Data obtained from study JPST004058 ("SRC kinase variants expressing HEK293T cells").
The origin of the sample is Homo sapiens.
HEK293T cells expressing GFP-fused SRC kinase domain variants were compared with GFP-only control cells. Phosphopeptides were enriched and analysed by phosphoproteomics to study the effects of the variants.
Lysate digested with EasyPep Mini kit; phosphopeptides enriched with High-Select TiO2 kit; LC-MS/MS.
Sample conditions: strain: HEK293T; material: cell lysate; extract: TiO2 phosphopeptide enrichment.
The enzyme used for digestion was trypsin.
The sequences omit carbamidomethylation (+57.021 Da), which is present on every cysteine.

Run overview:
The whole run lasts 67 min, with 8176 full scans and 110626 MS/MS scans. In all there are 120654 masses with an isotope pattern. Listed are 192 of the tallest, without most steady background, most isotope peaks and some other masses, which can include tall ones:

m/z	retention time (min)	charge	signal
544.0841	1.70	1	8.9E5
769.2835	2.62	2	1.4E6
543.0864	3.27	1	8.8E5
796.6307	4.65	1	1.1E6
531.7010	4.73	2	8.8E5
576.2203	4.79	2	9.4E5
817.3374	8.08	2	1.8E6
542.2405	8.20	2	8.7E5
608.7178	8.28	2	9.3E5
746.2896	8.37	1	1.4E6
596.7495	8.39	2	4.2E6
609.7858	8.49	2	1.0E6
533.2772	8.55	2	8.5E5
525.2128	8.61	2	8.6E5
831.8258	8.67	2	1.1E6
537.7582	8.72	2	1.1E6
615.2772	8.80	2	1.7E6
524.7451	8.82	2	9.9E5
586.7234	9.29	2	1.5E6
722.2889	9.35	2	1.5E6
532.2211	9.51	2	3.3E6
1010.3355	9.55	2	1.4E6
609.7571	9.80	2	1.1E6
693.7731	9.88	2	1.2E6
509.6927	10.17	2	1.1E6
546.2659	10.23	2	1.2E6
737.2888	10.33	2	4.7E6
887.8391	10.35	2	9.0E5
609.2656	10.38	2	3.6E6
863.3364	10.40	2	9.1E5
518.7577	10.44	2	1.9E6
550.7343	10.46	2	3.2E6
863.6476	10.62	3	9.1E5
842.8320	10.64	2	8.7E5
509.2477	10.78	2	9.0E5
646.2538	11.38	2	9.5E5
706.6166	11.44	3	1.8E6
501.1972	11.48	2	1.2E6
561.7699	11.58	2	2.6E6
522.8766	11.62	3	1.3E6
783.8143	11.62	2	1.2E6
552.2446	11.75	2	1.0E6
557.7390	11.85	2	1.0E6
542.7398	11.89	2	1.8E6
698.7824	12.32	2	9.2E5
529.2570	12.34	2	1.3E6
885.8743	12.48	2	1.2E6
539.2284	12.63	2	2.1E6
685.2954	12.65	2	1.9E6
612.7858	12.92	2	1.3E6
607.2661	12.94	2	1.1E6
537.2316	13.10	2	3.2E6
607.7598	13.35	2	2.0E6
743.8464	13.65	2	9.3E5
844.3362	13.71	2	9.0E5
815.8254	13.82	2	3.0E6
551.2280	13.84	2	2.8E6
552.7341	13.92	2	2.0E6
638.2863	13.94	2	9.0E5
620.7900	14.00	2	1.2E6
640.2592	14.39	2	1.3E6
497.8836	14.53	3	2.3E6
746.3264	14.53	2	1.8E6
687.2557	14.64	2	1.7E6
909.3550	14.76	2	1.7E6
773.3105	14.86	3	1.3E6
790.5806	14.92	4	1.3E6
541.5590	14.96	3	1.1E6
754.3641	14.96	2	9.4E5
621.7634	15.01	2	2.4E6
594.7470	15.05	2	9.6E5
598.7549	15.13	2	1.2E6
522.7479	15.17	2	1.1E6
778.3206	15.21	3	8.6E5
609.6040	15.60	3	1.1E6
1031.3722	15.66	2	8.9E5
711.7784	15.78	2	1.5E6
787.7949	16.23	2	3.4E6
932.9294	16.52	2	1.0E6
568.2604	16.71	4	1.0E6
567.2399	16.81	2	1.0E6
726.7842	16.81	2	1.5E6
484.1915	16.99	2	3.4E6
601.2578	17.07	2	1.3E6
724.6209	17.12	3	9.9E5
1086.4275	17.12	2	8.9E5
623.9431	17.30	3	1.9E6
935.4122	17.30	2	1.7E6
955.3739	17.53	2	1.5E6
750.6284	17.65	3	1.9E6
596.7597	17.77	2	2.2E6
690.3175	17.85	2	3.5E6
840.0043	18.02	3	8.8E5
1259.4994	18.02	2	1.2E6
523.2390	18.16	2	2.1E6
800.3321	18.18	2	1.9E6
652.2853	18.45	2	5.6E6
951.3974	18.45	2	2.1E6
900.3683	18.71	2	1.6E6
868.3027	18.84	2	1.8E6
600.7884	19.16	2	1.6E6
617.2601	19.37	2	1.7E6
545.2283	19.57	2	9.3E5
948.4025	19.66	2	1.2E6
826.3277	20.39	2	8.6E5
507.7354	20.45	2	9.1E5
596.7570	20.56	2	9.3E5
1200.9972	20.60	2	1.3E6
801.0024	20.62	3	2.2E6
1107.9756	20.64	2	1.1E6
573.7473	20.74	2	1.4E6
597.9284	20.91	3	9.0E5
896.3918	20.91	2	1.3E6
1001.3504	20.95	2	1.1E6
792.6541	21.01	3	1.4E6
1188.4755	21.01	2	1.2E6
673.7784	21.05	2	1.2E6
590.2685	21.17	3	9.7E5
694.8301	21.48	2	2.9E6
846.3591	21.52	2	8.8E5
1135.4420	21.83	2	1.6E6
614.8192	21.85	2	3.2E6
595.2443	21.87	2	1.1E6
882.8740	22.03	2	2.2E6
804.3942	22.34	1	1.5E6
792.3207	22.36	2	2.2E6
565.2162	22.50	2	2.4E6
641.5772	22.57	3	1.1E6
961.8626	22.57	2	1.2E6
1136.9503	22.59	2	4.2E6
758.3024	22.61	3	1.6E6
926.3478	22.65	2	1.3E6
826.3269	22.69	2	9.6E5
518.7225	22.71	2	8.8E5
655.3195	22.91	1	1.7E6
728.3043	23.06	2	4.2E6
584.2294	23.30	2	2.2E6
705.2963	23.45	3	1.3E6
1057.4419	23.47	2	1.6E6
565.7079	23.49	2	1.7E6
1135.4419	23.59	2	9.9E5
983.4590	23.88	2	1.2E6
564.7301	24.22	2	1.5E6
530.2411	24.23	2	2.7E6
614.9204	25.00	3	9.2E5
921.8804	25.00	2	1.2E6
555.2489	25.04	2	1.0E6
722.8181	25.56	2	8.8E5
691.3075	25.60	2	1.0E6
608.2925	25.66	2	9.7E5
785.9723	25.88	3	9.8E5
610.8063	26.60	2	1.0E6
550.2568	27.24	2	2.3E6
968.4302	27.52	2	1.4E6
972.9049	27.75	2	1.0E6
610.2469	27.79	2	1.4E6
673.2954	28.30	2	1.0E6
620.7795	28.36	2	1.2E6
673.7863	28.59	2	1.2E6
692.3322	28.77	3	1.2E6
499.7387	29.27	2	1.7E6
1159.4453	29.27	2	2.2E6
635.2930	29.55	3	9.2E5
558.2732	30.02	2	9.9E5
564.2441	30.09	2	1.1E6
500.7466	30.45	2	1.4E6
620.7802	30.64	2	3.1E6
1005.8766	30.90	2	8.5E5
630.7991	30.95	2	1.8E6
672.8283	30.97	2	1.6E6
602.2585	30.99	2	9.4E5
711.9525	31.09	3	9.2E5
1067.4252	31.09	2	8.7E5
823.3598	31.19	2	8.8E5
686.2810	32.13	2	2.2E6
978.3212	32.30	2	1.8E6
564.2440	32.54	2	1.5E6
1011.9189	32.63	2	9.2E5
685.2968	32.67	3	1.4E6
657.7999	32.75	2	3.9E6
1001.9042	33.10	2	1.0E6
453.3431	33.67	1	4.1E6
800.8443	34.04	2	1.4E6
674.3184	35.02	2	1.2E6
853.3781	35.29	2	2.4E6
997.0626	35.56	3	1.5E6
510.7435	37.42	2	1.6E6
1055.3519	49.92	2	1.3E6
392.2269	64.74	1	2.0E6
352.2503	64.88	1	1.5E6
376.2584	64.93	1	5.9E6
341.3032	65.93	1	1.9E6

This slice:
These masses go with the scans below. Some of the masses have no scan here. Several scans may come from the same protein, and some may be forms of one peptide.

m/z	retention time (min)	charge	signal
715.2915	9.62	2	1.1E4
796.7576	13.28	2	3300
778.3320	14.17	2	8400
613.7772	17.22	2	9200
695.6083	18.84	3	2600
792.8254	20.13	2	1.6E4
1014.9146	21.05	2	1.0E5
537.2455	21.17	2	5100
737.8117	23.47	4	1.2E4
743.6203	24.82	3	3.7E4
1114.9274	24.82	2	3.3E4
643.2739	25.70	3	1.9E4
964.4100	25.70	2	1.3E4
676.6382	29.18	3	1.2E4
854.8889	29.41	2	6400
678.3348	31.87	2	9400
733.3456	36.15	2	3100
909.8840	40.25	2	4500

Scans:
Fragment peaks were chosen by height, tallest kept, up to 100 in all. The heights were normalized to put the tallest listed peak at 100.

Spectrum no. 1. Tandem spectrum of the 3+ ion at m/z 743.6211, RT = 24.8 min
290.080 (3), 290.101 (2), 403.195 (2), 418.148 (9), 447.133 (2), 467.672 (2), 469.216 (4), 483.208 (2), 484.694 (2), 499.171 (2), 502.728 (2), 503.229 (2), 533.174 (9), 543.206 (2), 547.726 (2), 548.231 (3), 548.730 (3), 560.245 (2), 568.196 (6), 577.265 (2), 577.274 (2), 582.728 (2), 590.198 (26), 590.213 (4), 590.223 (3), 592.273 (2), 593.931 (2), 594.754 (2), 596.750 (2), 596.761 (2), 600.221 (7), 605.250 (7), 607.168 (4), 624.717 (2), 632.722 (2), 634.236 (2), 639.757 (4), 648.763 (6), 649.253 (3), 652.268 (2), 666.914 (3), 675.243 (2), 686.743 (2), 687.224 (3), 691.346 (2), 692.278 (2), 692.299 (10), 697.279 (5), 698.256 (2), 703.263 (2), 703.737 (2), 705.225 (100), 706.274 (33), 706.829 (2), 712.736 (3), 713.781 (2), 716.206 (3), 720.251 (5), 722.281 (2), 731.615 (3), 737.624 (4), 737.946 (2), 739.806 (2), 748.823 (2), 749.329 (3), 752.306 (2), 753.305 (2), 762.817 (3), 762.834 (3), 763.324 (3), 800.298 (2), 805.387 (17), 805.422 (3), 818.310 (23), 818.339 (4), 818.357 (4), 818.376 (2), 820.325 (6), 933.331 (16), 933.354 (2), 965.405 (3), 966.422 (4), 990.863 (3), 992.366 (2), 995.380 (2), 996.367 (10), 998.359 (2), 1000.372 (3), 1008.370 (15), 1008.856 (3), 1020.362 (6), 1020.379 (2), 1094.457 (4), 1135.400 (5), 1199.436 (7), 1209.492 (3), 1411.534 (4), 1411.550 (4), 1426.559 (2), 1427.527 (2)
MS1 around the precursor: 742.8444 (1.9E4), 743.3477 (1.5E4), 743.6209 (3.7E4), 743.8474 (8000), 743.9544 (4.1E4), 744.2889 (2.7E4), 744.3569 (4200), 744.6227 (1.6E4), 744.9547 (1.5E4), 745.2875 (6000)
Explained peaks: 418.148 = y2 +Y(ph)R; 533.174 = y3 +D; 590.198 = y4 +G; 705.225 = y5 +D; 818.310 = y6 +I; 933.331 = y7 +D; 1020.362 = y8 +S; 1135.400 = y9 +D; 568.196 = y9^2; 632.722 = y10^2 +E; 712.736 = y11^2 +C; 1008.370 = y16^2; 577.274 = b5; 692.299 = b6 +D; 805.387 = b7 +I; 403.195 = b7^2; 965.405 = b8 +C; 483.208 = b8^2; 1094.457 = b9 +E; 547.726 = b9^2; 1209.492 = b10 +D; 605.250 = b10^2; 648.763 = b11^2 +S; 1411.550 = b12 +D; 706.274 = b12^2; 762.817 = b13^2 +I; 820.325 = b14^2 +D; 687.224 = y5-H2O; 800.298 = y6-H2O; 703.737 = y11-H2O^2; 560.245 = b5-NH3; 639.757 = b11-H2O^2; 697.279 = b12-H2O^2; 737.624 = precursor-H2O^3; 737.946 = precursor-NH3^3; 290.080 = int(CE); 447.133 = int(EDSD); 592.273 = int(PHEDI); 752.306 = int(PHEDIC); 763.324 = b13^2 isotope
Putative IDs:
- NVPHEDICEDSDIDGDY(ph)R: secure, 99%

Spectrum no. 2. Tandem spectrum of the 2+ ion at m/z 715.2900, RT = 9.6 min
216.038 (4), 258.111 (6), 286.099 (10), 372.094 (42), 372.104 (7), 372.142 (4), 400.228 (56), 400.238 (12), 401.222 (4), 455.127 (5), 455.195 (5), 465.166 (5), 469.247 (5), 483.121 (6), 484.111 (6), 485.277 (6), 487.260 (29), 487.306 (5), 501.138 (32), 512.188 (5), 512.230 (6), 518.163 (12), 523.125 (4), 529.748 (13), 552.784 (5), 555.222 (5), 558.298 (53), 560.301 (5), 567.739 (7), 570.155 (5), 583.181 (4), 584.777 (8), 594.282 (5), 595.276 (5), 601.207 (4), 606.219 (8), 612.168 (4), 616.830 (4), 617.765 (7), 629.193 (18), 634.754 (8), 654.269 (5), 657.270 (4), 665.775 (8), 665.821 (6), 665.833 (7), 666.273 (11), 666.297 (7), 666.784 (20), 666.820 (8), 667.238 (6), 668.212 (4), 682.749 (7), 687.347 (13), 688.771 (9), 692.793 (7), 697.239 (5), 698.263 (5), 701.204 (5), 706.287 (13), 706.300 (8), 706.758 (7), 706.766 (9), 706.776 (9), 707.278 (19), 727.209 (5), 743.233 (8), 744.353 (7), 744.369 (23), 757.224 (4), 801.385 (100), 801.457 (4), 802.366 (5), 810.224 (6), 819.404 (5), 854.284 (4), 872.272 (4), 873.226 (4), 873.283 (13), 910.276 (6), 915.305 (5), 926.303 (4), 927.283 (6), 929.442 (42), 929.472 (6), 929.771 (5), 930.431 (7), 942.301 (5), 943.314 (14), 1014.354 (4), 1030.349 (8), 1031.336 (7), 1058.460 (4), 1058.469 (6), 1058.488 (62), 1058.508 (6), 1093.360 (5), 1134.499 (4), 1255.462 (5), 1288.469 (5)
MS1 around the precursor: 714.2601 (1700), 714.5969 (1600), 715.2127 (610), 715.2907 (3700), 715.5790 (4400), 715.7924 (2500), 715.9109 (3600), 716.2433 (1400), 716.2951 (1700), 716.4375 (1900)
Explained peaks: 400.228 = y3 +PQR; 487.260 = y4 +S; 558.298 = y5 +A; 687.347 = y6 +E; 744.369 = y7 +G; 801.385 = y8 +G; 929.442 = y9 +Q; 1058.488 = y10 +E; 529.748 = y10^2; 372.094 = b2 +Y(ph)Q; 501.138 = b3 +E; 629.193 = b4 +Q; 743.233 = b6 +GG; 872.272 = b7 +E; 943.314 = b8 +A; 1030.349 = b9 +S; 1255.462 = b11 +PQ; 469.247 = y4-H2O; 584.777 = y11-H2O^2; 483.121 = b3-H2O; 484.111 = b3-NH3; 612.168 = b4-NH3; 668.212 = b5-H2O; 854.284 = b7-H2O; 926.303 = b8-NH3; 216.038 = a1; 666.297 = precursor-H3PO4^2; 706.287 = precursor-H2O^2; 706.776 = precursor-NH3^2
Putative IDs:
- Y(ph)QEQGGEASPQR: secure, 99%

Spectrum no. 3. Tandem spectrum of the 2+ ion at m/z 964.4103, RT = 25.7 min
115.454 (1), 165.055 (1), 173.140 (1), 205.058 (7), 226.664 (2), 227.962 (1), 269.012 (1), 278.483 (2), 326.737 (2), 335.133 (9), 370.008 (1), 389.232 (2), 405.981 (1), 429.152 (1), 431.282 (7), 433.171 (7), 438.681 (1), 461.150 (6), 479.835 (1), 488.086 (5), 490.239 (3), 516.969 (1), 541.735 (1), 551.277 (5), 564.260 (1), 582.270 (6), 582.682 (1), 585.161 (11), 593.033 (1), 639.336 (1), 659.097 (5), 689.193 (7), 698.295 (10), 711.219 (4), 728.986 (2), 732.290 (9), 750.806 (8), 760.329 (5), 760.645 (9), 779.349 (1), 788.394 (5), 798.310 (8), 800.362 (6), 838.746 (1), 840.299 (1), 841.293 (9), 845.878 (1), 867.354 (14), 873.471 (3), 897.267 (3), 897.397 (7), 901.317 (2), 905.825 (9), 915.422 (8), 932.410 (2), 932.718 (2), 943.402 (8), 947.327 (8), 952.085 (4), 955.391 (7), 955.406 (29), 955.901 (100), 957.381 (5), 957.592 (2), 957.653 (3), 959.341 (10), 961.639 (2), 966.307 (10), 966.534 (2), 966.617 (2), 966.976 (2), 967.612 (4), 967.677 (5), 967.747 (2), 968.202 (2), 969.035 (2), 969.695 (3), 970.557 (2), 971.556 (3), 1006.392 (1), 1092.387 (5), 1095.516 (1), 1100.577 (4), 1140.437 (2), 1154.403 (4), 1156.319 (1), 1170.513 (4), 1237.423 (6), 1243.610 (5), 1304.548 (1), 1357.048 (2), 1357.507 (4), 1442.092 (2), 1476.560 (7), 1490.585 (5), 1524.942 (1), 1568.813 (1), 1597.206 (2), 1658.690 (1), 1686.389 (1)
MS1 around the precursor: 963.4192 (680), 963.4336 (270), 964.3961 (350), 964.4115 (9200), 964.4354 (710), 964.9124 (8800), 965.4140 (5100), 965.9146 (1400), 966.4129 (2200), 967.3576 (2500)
Explained peaks: 788.394 = y7; 461.150 = b4; 760.329 = b7 +SVI; 897.397 = b8 +H; 1140.437 = b9 +Y(ph); 1237.423 = b10-H2O; 915.422 = precursor-H3PO4^2; 955.406 = precursor-H2O^2; 955.901 = precursor-NH3^2
Putative IDs:
- EEDSSVIHY(ph)DNEAIAR: probable, 90%

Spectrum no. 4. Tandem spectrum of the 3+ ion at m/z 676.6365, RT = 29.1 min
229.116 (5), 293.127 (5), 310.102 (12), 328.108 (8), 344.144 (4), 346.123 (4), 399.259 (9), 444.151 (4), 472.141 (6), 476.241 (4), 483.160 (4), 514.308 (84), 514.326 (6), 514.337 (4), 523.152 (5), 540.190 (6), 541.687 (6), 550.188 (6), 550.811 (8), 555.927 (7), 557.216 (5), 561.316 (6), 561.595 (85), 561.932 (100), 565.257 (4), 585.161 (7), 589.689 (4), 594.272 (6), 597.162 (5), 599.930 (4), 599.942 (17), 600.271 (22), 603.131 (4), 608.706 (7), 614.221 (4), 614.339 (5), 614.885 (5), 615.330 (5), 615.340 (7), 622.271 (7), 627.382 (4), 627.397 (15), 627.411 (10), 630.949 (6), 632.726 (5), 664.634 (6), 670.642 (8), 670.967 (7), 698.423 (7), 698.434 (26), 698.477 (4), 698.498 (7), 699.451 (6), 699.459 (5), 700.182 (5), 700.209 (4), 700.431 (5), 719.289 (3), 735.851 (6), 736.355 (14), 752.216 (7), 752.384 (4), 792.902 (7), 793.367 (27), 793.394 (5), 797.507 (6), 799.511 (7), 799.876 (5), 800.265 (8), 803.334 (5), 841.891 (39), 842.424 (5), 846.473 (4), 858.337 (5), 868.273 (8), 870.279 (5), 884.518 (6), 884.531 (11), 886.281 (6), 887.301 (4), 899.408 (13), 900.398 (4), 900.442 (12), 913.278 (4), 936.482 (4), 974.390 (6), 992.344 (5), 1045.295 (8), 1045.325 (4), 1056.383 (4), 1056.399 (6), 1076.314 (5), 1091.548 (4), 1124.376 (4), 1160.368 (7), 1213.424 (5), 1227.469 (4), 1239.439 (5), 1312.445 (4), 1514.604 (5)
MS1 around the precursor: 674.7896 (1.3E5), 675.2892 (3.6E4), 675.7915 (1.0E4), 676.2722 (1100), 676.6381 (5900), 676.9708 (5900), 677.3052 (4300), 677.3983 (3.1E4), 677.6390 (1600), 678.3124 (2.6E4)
Explained peaks: 514.308 = y4; 627.397 = y5 +L; 698.434 = y6 +A; 797.507 = y7 +V; 399.259 = y7^2; 884.531 = y8 +S; 614.339 = y11^2 +EDV; 735.851 = y12^2 +Y(ph); 793.367 = y13^2 +D; 841.891 = y14^2 +P; 561.595 = y14^3; 899.408 = y15^2 +D; 599.942 = y15^3; 346.123 = b3 +ETD; 1045.295 = b8; 1514.604 = b13; 328.108 = b3-H2O; 540.190 = b5-H2O; 1312.445 = b11-H2O; 670.642 = precursor-H2O^3; 670.967 = precursor-NH3^3; 344.144 = int(EDV); 585.161 = int(PDY(ph)E); 603.131 = int(DY(ph)ED); 700.182 = int(PDY(ph)ED); 561.932 = y14^3 isotope; 600.271 = y15^3 isotope
Putative IDs:
- ETDPDY(ph)EDVSVALPNKR: secure, 99%

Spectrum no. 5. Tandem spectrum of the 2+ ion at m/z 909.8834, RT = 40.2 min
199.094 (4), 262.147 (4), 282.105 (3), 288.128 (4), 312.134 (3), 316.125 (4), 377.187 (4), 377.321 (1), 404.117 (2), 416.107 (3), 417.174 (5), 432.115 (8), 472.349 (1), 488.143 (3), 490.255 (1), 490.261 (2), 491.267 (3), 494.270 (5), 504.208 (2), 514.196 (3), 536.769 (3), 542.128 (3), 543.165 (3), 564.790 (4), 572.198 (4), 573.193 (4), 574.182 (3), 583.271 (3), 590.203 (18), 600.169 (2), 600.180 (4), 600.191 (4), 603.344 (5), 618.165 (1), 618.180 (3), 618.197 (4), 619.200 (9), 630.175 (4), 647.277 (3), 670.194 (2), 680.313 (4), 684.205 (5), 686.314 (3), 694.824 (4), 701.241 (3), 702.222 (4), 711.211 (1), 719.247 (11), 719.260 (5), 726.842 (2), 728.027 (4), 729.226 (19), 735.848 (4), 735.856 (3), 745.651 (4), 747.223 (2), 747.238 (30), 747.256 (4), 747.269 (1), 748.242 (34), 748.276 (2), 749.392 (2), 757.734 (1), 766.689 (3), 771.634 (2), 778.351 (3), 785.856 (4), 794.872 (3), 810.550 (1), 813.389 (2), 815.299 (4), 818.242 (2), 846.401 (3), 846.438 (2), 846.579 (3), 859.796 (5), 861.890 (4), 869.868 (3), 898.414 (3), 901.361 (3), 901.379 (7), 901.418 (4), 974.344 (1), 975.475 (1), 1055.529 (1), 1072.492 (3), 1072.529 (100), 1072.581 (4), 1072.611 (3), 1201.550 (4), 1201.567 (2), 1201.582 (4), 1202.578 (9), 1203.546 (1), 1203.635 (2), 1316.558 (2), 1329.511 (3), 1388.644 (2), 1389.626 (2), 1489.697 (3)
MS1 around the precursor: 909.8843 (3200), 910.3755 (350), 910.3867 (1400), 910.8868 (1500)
Explained peaks: 262.147 = y2 +SR; 490.261 = y4 +LD; 603.344 = y5 +I; 846.438 = y7 +EN; 975.475 = y8 +E; 1072.529 = y9 +P; 536.769 = y9^2; 1201.567 = y10 +E; 432.115 = b3 +Y(ph)ST; 618.197 = b4 +W; 747.238 = b5 +E; 1329.511 = b10; 735.848 = y12-H2O^2; 600.180 = b4-H2O; 729.226 = b5-H2O; 404.117 = a3; 590.203 = a4; 719.247 = a5; 901.361 = precursor-NH3^2; 417.174 = int(TWE); 504.208 = int(STWE); 583.271 = int(PEENI)
Putative IDs:
- Y(ph)STWEPEENILDSR: secure, 98%

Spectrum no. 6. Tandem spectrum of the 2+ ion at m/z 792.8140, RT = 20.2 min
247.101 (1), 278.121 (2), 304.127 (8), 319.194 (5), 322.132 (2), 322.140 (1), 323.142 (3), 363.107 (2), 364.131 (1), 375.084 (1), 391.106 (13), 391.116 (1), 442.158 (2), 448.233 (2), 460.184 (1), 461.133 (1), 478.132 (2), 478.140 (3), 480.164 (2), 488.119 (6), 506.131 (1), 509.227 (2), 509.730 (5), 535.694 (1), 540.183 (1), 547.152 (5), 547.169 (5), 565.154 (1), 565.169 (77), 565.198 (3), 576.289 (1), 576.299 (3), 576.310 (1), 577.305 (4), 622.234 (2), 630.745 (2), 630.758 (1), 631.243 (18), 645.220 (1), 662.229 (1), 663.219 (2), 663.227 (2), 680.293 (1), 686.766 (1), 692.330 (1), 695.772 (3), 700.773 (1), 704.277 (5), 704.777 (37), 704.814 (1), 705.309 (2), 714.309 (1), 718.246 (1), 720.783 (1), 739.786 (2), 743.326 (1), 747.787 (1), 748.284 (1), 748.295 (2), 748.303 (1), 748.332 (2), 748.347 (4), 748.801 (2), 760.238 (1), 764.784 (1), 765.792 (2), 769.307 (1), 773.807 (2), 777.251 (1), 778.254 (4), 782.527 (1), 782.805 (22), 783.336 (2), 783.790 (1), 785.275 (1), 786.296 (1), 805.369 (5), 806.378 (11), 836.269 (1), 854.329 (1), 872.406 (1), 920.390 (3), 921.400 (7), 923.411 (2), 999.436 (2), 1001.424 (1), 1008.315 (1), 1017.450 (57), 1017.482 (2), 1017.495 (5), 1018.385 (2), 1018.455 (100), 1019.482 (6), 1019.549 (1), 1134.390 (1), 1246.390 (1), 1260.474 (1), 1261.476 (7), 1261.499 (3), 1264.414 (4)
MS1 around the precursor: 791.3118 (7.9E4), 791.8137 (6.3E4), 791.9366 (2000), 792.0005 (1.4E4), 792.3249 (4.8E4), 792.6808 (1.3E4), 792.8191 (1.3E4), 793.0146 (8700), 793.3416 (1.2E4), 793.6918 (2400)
Explained peaks: no ion series assigned
Putative IDs: none found

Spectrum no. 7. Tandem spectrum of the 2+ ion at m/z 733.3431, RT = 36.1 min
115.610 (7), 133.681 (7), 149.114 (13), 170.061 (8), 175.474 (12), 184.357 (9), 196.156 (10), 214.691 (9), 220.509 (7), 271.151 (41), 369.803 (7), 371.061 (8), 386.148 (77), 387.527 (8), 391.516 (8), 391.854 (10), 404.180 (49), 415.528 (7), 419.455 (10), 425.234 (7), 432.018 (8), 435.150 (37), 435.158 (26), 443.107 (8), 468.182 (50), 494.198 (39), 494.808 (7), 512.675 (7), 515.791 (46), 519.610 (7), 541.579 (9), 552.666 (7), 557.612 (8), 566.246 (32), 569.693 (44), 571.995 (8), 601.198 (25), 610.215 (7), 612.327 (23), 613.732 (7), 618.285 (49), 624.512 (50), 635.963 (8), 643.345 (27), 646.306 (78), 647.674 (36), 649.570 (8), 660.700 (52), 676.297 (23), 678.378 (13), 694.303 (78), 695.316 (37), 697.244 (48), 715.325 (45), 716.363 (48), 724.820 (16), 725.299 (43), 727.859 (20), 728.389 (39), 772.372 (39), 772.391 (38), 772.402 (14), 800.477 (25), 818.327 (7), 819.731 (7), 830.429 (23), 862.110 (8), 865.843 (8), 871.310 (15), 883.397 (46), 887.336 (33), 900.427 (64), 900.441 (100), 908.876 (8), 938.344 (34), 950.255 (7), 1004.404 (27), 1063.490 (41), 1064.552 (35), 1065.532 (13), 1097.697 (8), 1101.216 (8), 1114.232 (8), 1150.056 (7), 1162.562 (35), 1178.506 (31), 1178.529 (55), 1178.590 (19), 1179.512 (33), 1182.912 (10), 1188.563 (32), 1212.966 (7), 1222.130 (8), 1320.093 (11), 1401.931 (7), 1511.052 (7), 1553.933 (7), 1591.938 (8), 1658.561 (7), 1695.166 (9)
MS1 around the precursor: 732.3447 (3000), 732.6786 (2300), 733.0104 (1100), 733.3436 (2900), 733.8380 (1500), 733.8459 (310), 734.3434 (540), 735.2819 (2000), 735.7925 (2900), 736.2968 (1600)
Explained peaks: 772.372 = y5; 900.427 = y6 +Q; 1063.490 = y7 +Y; 1178.529 = y8 +D; 646.306 = y9^2 +I; 566.246 = b5; 694.303 = b6 +Q; 883.397 = y6-NH3; 676.297 = b6-H2O; 724.820 = precursor-NH3^2
Putative IDs:
- SSIDYQY(ph)QLLR: secure, 99%

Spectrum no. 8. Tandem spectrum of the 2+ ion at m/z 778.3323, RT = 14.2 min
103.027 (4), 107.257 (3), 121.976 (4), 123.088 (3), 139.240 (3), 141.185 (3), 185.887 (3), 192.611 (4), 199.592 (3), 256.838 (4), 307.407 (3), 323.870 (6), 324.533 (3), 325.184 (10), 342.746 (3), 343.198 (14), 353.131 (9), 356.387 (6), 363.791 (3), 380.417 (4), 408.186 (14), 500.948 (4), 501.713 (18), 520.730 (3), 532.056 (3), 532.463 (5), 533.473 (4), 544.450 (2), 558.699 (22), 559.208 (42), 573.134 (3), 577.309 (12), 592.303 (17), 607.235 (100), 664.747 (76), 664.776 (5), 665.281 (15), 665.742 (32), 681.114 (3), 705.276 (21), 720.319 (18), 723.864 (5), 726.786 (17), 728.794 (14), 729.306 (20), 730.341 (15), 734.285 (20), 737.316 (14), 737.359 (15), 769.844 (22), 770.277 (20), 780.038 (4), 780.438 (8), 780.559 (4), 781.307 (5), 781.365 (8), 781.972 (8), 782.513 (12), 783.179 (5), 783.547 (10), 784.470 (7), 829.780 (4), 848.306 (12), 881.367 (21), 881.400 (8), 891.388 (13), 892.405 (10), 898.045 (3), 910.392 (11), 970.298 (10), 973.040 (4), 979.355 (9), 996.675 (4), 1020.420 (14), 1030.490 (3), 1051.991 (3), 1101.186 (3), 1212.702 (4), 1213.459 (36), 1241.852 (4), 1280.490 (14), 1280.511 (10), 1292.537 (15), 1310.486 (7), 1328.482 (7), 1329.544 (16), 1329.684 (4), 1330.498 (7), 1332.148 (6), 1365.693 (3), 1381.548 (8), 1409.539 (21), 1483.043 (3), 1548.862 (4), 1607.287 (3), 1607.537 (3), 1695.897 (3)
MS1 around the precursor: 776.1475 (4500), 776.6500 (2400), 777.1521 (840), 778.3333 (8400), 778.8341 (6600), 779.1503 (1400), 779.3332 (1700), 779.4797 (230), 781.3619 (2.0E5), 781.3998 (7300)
Explained peaks: 665.281 = y5; 979.355 = y7 +Y(ph)A; 1213.459 = y9 +PH; 607.235 = y9^2; 1328.482 = y10 +D; 664.747 = y10^2; 728.794 = y11^2 +K; 343.198 = b3 +VKD; 577.309 = b5 +PH; 1020.420 = b8 +Y(ph)AE; 1280.511 = b10 +ME; 1409.539 = b11 +E; 705.276 = b11^2; 1310.486 = y10-H2O; 325.184 = b3-H2O; 501.713 = b8-H2O^2; 1381.548 = a11
Putative IDs:
- VKDPHY(ph)AEMEEK: secure, 99%

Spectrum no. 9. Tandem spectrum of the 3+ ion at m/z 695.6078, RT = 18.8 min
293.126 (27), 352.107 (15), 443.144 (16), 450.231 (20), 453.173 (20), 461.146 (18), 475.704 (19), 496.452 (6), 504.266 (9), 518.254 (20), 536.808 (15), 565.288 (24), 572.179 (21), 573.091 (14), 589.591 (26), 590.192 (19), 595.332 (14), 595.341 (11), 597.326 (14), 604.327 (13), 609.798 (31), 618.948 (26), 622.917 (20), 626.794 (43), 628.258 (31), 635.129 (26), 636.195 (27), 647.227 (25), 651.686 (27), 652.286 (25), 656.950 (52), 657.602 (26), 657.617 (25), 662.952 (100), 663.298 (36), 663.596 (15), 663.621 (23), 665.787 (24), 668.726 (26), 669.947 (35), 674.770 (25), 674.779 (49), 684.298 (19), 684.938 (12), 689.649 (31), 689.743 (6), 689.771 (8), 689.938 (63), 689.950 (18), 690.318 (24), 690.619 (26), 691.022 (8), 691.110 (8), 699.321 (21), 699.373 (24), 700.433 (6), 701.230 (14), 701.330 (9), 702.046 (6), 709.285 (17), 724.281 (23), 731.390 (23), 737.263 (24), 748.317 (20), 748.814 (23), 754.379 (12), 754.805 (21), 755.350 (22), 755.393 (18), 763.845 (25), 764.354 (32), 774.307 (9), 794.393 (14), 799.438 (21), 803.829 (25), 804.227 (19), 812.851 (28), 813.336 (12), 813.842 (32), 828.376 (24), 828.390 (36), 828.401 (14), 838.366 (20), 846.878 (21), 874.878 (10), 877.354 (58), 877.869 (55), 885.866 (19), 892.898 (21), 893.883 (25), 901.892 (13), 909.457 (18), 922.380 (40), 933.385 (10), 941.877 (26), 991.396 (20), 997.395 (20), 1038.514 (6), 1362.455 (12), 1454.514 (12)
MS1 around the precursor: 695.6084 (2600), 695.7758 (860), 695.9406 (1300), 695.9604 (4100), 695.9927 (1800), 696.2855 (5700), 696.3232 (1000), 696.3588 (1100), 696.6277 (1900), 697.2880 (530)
Explained peaks: 674.779 = y10^2; 748.317 = y11^2 +F; 877.354 = y13^2 +EE; 941.877 = y14^2 +E; 628.258 = y14^3; 461.146 = b4; 590.192 = b5 +E; 737.263 = b6 +F; 699.321 = y11-H3PO4^2; 763.845 = y12-H3PO4^2; 803.829 = y12-H2O^2; 828.376 = y13-H3PO4^2; 892.898 = y14-H3PO4^2; 443.144 = b4-H2O; 572.179 = b5-H2O; 662.952 = precursor-H3PO4^3; 689.938 = precursor-NH3^3; 748.814 = y11^2 isotope; 764.354 = y12-H3PO4^2 isotope
Putative IDs:
- DSEEEFGS(ph)ERDEYREK: probable, 85%
- DSEEEFGSERDEY(ph)REK: outside chance, 5%
The doubt is over which residue is modified.

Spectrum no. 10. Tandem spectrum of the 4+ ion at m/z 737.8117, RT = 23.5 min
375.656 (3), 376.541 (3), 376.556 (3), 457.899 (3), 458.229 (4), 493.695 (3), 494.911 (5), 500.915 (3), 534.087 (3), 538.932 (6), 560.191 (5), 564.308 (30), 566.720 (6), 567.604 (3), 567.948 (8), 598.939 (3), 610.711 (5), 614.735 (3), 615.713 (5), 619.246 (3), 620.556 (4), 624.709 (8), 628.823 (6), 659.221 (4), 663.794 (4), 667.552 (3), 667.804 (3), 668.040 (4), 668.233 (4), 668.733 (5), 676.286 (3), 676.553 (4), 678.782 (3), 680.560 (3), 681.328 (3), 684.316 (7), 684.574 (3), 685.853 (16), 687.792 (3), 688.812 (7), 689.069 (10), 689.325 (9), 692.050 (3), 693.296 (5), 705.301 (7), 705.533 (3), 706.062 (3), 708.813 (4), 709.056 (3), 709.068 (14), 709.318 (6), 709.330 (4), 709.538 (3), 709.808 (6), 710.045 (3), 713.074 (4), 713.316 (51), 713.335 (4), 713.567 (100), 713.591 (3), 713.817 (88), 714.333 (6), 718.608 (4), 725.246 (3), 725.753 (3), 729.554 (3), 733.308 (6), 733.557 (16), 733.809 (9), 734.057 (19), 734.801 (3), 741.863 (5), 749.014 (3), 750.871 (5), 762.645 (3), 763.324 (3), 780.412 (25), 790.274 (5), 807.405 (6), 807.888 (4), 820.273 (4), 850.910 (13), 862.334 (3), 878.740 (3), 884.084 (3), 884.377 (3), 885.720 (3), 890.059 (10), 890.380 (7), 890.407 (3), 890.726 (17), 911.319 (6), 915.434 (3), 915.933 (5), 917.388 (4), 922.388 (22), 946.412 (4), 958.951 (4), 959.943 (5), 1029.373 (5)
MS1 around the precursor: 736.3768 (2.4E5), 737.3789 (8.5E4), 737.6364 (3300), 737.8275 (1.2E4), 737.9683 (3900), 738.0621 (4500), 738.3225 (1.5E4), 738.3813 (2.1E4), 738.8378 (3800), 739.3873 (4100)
Explained peaks: 780.412 = y7; 564.308 = y10^2 +PHL; 376.541 = y10^3; 628.823 = y11^2 +E; 685.853 = y12^2 +N; 807.405 = y14^2 +NE; 850.910 = y15^2 +S; 567.604 = y15^3; 915.434 = y16^2 +E; 958.951 = y17^2 +S; 762.645 = y20^3 +SS(ph)D; 890.059 = y23^3 +PER; 709.538 = y24^4 +S(ph); 375.656 = b6^2; 560.191 = b9^2 +S(ph)DS; 624.709 = b10^2 +E; 668.233 = b11^2 +S; 725.246 = b12^2 +N; 911.319 = b15^2 +ENE; 741.863 = y13-NH3^2; 615.713 = b10-H2O^2; 619.246 = b11-H3PO4^2; 659.221 = b11-H2O^2; 862.334 = b15-H3PO4^2; 713.316 = precursor-H3PO4^4; 733.308 = precursor-H2O^4; 733.557 = precursor-NH3^4; 668.733 = b11^2 isotope; 713.567 = precursor-H3PO4^4 isotope; 713.817 = precursor-H3PO4^4 2nd isotope; 725.753 = b12^2 isotope; 733.809 = precursor-NH3^4 isotope; 734.057 = precursor-NH3^4 2nd isotope; 915.933 = y16^2 isotope
Putative IDs:
- LS(ph)PERSS(ph)DSESNENEPHLPHGVSQR: uncertain, 45%
- LS(ph)PERS(ph)SDSESNENEPHLPHGVSQR: outside chance, 30%
- LS(ph)PERSSDS(ph)ESNENEPHLPHGVSQR: outside chance, 15%
The doubt is over which residue is modified.

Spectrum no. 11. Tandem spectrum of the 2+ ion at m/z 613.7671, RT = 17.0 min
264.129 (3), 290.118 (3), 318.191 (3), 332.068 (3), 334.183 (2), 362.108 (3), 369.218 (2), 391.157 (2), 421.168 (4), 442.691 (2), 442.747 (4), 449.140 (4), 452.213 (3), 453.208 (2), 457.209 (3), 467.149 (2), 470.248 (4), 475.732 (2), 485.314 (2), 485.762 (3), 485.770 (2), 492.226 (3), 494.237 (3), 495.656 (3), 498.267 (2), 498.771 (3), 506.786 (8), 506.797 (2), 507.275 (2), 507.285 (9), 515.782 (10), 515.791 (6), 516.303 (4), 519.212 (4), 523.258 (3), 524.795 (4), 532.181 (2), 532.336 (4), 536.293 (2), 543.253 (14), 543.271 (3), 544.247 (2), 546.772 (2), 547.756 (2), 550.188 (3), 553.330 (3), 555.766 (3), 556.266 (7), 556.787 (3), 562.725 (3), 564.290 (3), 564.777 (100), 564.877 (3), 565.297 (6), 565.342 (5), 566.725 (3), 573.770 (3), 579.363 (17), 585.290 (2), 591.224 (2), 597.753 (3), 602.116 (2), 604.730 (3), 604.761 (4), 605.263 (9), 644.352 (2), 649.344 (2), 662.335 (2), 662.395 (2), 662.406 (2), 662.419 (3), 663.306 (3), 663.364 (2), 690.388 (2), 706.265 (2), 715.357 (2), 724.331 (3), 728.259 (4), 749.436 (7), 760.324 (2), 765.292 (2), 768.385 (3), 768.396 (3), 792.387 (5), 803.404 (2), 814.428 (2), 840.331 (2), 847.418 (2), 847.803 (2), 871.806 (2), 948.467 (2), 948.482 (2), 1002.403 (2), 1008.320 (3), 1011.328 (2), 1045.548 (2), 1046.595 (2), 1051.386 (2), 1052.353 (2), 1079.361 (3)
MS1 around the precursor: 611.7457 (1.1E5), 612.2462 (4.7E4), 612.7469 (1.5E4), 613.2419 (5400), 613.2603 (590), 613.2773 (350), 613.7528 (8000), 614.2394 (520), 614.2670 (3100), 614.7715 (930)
Explained peaks: 579.363 = y5; 847.418 = y7 +ST(ph); 948.467 = y8 +T; 523.258 = y9^2 +P; 467.149 = b4; 662.395 = y6-H3PO4; 749.436 = y7-H3PO4; 362.108 = b3-H2O; 449.140 = b4-H2O; 550.188 = b5-H3PO4; 564.777 = precursor-H3PO4^2; 604.761 = precursor-H2O^2; 605.263 = precursor-NH3^2
Putative IDs:
- T(ph)PTST(ph)PVHVK: favoured, 65%
- T(ph)PTS(ph)TPVHVK: outside chance, 30%
The doubt is over which residue is modified.

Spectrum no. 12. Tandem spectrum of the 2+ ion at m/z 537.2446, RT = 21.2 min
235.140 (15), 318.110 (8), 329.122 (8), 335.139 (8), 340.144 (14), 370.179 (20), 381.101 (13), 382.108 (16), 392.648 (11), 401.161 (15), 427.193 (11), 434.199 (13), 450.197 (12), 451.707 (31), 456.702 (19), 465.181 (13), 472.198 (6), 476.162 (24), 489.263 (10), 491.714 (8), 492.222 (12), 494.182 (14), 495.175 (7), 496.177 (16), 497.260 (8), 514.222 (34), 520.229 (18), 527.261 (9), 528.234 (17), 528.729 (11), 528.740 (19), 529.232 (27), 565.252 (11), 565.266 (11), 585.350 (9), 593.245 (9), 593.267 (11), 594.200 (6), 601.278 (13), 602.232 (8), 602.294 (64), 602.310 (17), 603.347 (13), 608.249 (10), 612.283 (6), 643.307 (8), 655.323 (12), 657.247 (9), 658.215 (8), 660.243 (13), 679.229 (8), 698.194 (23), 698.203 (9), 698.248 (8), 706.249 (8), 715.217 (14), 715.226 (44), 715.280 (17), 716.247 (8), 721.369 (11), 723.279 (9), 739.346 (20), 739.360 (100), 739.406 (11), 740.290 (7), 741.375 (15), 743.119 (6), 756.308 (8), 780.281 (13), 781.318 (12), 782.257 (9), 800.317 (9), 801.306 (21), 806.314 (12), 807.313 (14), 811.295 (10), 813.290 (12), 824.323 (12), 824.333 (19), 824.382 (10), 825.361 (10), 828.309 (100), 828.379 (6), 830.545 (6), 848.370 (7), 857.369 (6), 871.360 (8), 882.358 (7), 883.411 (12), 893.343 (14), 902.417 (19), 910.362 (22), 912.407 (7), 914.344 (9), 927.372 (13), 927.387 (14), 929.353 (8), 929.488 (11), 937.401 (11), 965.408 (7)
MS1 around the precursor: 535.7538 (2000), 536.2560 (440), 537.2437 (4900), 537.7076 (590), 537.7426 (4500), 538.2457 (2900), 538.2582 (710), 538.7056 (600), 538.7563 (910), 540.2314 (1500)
Explained peaks: 602.294 = y4; 739.360 = y5 +H; 370.179 = y5^2; 902.417 = y6 +Y; 451.707 = y6^2; 335.139 = b3 +GNY; 472.198 = b4 +H; 715.226 = b5 +Y(ph); 828.309 = b6 +L; 927.372 = b7 +V; 318.110 = b3-NH3; 698.194 = b5-NH3; 811.295 = b6-NH3; 910.362 = b7-NH3; 800.317 = a6; 528.234 = precursor-H2O^2; 528.729 = precursor-NH3^2; 494.182 = int(HY(ph)L); 593.245 = int(HY(ph)LV); 657.247 = int(YHY(ph)L); 528.740 = precursor-H2O^2 isotope
Putative IDs:
- GNYHY(ph)LVK: secure, 99%

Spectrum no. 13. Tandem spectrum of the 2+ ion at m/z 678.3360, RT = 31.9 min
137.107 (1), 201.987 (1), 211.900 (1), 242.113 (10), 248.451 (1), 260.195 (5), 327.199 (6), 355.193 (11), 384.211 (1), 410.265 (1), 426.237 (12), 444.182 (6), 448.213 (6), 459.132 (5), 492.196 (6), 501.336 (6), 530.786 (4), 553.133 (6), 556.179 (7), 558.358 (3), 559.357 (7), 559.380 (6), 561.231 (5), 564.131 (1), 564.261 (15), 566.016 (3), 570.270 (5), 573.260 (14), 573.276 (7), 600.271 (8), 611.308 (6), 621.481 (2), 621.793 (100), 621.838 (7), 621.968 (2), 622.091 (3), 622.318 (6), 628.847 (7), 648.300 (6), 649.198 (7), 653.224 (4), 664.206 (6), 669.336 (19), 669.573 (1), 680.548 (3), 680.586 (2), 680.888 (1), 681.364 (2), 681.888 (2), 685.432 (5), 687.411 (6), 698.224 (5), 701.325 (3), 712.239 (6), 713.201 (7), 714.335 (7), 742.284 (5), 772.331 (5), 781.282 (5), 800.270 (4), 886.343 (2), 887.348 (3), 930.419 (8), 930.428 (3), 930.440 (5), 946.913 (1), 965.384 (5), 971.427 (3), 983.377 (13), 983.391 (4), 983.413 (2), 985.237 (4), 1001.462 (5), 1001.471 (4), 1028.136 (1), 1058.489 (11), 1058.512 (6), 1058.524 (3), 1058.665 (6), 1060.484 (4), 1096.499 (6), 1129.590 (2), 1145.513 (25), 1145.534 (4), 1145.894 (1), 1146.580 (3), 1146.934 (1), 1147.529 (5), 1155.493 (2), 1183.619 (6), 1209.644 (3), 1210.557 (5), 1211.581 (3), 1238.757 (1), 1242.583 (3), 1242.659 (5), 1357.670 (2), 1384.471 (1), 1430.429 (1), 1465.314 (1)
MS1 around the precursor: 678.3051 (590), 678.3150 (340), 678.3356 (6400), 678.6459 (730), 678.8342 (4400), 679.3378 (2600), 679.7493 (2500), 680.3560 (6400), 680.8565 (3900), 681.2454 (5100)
Explained peaks: 260.195 = y2 +IK; 501.336 = y5 +GAL; 558.358 = y6 +G; 687.411 = y7 +E; 930.428 = y8 +Y(ph); 1001.471 = y9 +A; 1058.489 = y10 +G; 1145.534 = y11 +S; 573.260 = y11^2; 1242.583 = y12 +P; 621.793 = y12^2; 355.193 = b4; 426.237 = b5 +A; 983.391 = b10; 564.261 = y11-H2O^2; 965.384 = b10-H2O; 669.336 = precursor-H2O^2; 242.113 = int(PSG); 556.179 = int(PSGAY(ph))
Putative IDs:
- LPSGAY(ph)EGGALIK: secure, 99%

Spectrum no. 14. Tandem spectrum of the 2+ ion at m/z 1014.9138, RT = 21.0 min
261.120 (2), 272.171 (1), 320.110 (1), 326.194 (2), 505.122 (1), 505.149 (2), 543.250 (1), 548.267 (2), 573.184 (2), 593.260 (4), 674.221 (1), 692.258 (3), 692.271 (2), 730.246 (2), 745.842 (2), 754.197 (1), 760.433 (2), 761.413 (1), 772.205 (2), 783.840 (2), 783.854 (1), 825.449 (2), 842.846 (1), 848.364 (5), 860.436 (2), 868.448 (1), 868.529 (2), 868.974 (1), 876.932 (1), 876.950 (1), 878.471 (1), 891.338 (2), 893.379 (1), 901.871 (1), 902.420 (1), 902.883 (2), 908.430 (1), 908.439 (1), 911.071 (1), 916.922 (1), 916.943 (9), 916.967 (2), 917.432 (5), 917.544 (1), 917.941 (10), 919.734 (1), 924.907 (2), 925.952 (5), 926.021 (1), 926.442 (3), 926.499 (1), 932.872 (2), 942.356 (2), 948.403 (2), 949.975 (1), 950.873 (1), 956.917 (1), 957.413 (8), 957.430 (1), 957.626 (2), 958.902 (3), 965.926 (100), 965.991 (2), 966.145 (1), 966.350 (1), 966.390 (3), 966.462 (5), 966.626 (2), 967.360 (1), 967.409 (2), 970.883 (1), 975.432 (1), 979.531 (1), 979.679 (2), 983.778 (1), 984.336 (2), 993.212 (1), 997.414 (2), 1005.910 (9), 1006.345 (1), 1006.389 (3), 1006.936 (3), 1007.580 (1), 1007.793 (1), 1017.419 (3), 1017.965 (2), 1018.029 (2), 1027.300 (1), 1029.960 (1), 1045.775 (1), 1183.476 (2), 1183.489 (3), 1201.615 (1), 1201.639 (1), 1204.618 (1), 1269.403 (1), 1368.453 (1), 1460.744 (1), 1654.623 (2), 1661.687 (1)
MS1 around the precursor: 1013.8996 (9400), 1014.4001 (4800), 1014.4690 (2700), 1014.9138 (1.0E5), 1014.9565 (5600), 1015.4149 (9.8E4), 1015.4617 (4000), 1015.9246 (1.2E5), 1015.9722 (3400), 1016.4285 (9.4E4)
Explained peaks: no ion series assigned
Putative IDs: not identified

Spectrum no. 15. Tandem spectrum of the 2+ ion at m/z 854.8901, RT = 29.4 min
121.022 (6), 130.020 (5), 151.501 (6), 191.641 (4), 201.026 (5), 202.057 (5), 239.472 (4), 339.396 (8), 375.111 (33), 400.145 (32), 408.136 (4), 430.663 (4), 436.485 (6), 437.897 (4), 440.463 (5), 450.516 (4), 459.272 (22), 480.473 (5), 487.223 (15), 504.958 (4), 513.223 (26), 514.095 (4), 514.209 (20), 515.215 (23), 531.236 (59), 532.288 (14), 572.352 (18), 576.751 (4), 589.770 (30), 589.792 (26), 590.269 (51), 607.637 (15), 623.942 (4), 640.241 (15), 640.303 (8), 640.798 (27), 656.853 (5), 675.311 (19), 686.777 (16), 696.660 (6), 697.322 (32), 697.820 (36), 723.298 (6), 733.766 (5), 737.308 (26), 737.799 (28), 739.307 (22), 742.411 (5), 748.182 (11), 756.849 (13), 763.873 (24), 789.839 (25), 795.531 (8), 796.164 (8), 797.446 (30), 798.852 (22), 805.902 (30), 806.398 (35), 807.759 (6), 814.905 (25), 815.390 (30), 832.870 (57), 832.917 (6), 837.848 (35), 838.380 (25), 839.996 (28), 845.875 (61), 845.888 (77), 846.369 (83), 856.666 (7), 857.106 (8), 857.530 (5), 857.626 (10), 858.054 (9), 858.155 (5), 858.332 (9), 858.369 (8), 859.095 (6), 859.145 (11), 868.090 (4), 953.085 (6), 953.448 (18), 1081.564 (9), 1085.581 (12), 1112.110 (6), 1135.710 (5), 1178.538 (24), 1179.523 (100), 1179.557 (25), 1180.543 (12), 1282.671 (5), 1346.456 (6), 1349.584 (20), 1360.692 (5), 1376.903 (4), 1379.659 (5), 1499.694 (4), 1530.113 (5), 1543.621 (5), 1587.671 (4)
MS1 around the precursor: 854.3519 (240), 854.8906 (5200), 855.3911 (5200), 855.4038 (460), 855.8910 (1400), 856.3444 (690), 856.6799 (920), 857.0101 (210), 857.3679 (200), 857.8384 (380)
Explained peaks: 459.272 = y4; 572.352 = y5 +L; 815.390 = y6 +Y(ph); 1178.538 = y9 +PEH; 589.770 = y9^2; 640.303 = y10^2 +T; 697.322 = y11^2 +N; 531.236 = b5; 1349.584 = b11; 739.307 = b12^2 +Q; 789.839 = y13-NH3^2; 513.223 = b5-H2O; 514.209 = b5-NH3; 805.902 = precursor-H3PO4^2; 845.888 = precursor-H2O^2; 846.369 = precursor-NH3^2; 697.820 = y11^2 isotope; 806.398 = precursor-H3PO4^2 isotope
Putative IDs:
- LSDNTPEHY(ph)LVQGR: secure, 99%

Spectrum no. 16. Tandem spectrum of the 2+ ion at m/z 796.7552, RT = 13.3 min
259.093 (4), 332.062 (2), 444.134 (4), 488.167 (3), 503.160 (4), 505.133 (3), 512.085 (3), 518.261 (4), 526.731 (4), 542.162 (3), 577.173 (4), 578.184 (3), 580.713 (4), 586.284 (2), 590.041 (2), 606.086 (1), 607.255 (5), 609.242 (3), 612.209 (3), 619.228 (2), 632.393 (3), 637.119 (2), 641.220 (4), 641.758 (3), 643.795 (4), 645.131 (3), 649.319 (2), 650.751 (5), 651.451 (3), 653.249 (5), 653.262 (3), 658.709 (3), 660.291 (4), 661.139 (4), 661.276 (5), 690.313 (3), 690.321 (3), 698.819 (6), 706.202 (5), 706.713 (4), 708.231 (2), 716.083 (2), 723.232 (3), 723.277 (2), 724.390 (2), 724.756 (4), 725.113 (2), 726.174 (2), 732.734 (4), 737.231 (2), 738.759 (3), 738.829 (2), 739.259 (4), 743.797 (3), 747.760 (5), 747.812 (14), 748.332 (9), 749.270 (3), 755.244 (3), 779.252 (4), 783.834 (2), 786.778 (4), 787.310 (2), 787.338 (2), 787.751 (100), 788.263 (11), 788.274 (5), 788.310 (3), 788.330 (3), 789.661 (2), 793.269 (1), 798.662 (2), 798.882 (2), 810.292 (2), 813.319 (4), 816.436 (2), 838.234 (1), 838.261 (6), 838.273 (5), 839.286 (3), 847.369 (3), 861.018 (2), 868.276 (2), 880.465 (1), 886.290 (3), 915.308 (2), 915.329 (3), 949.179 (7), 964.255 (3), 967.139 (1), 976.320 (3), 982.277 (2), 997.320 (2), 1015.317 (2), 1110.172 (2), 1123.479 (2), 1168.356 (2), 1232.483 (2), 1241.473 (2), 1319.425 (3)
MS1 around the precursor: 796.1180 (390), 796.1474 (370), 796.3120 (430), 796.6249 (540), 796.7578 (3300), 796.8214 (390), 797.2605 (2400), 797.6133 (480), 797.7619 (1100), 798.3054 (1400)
Explained peaks: 578.184 = y3 +Y(ph)CR; 838.261 = y5 +ME; 488.167 = y6^2 +H; 259.093 = b2 +EE; 503.160 = b4 +ED; 755.244 = b6 +DH; 886.290 = b7 +M; 1015.317 = b8 +E; 658.709 = y9-H2O^2; 723.232 = y10-H2O^2; 737.231 = b6-H2O; 868.276 = b7-H2O; 997.320 = b8-H2O; 747.760 = precursor-H3PO4^2; 787.751 = precursor-H2O^2
Putative IDs:
- EEEDDHMEY(ph)CR: secure, 99%

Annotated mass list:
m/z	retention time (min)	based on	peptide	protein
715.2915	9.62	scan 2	Y(ph)QEQGGEASPQR	DBNL
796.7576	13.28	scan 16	EEEDDHMEY(ph)CR	CHD3
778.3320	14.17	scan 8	VKDPHY(ph)AEMEEK	CHD3
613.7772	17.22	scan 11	T(ph)PTST(ph)PVHVK (site uncertain)	YEATS2
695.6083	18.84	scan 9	DSEEEFGS(ph)ERDEYREK (site uncertain)	CHD3
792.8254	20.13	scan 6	unknown	-
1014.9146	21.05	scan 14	unknown	-
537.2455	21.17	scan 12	GNYHY(ph)LVK	CHD3
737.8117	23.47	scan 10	LS(ph)PERSS(ph)DSESNENEPHLPHGVSQR (site uncertain)	ELAC2
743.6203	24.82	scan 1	NVPHEDICEDSDIDGDY(ph)R	KPNA4
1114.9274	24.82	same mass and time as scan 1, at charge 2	NVPHEDICEDSDIDGDY(ph)R	KPNA4
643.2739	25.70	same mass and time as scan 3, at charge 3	EEDSSVIHY(ph)DNEAIAR	CHD3
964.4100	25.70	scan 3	EEDSSVIHY(ph)DNEAIAR	CHD3
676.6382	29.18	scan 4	ETDPDY(ph)EDVSVALPNKR	YEATS2
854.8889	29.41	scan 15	LSDNTPEHY(ph)LVQGR	PALD1
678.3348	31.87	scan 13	LPSGAY(ph)EGGALIK	CHD3
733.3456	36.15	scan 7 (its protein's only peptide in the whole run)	SSIDYQY(ph)QLLR	CNOT8 (rests on one peptide)
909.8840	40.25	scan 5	Y(ph)STWEPEENILDSR	CBX6

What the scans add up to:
- Scans 3, 8, 9, 12, 13 and 16: 6 peptides of Chromodomain-helicase-DNA-binding protein 3 (CHD3, Q12873). These scans cover residues 72-87, 450-460, 609-620, 645-652, 1045-1057 and 1247-1262 of its 2000 residues.
- Scans 4 and 11: 2 peptides of YEATS domain-containing protein 2 (YEATS2, Q9ULM3). These scans cover residues 10-26 and 478-487 of its 1422 residues.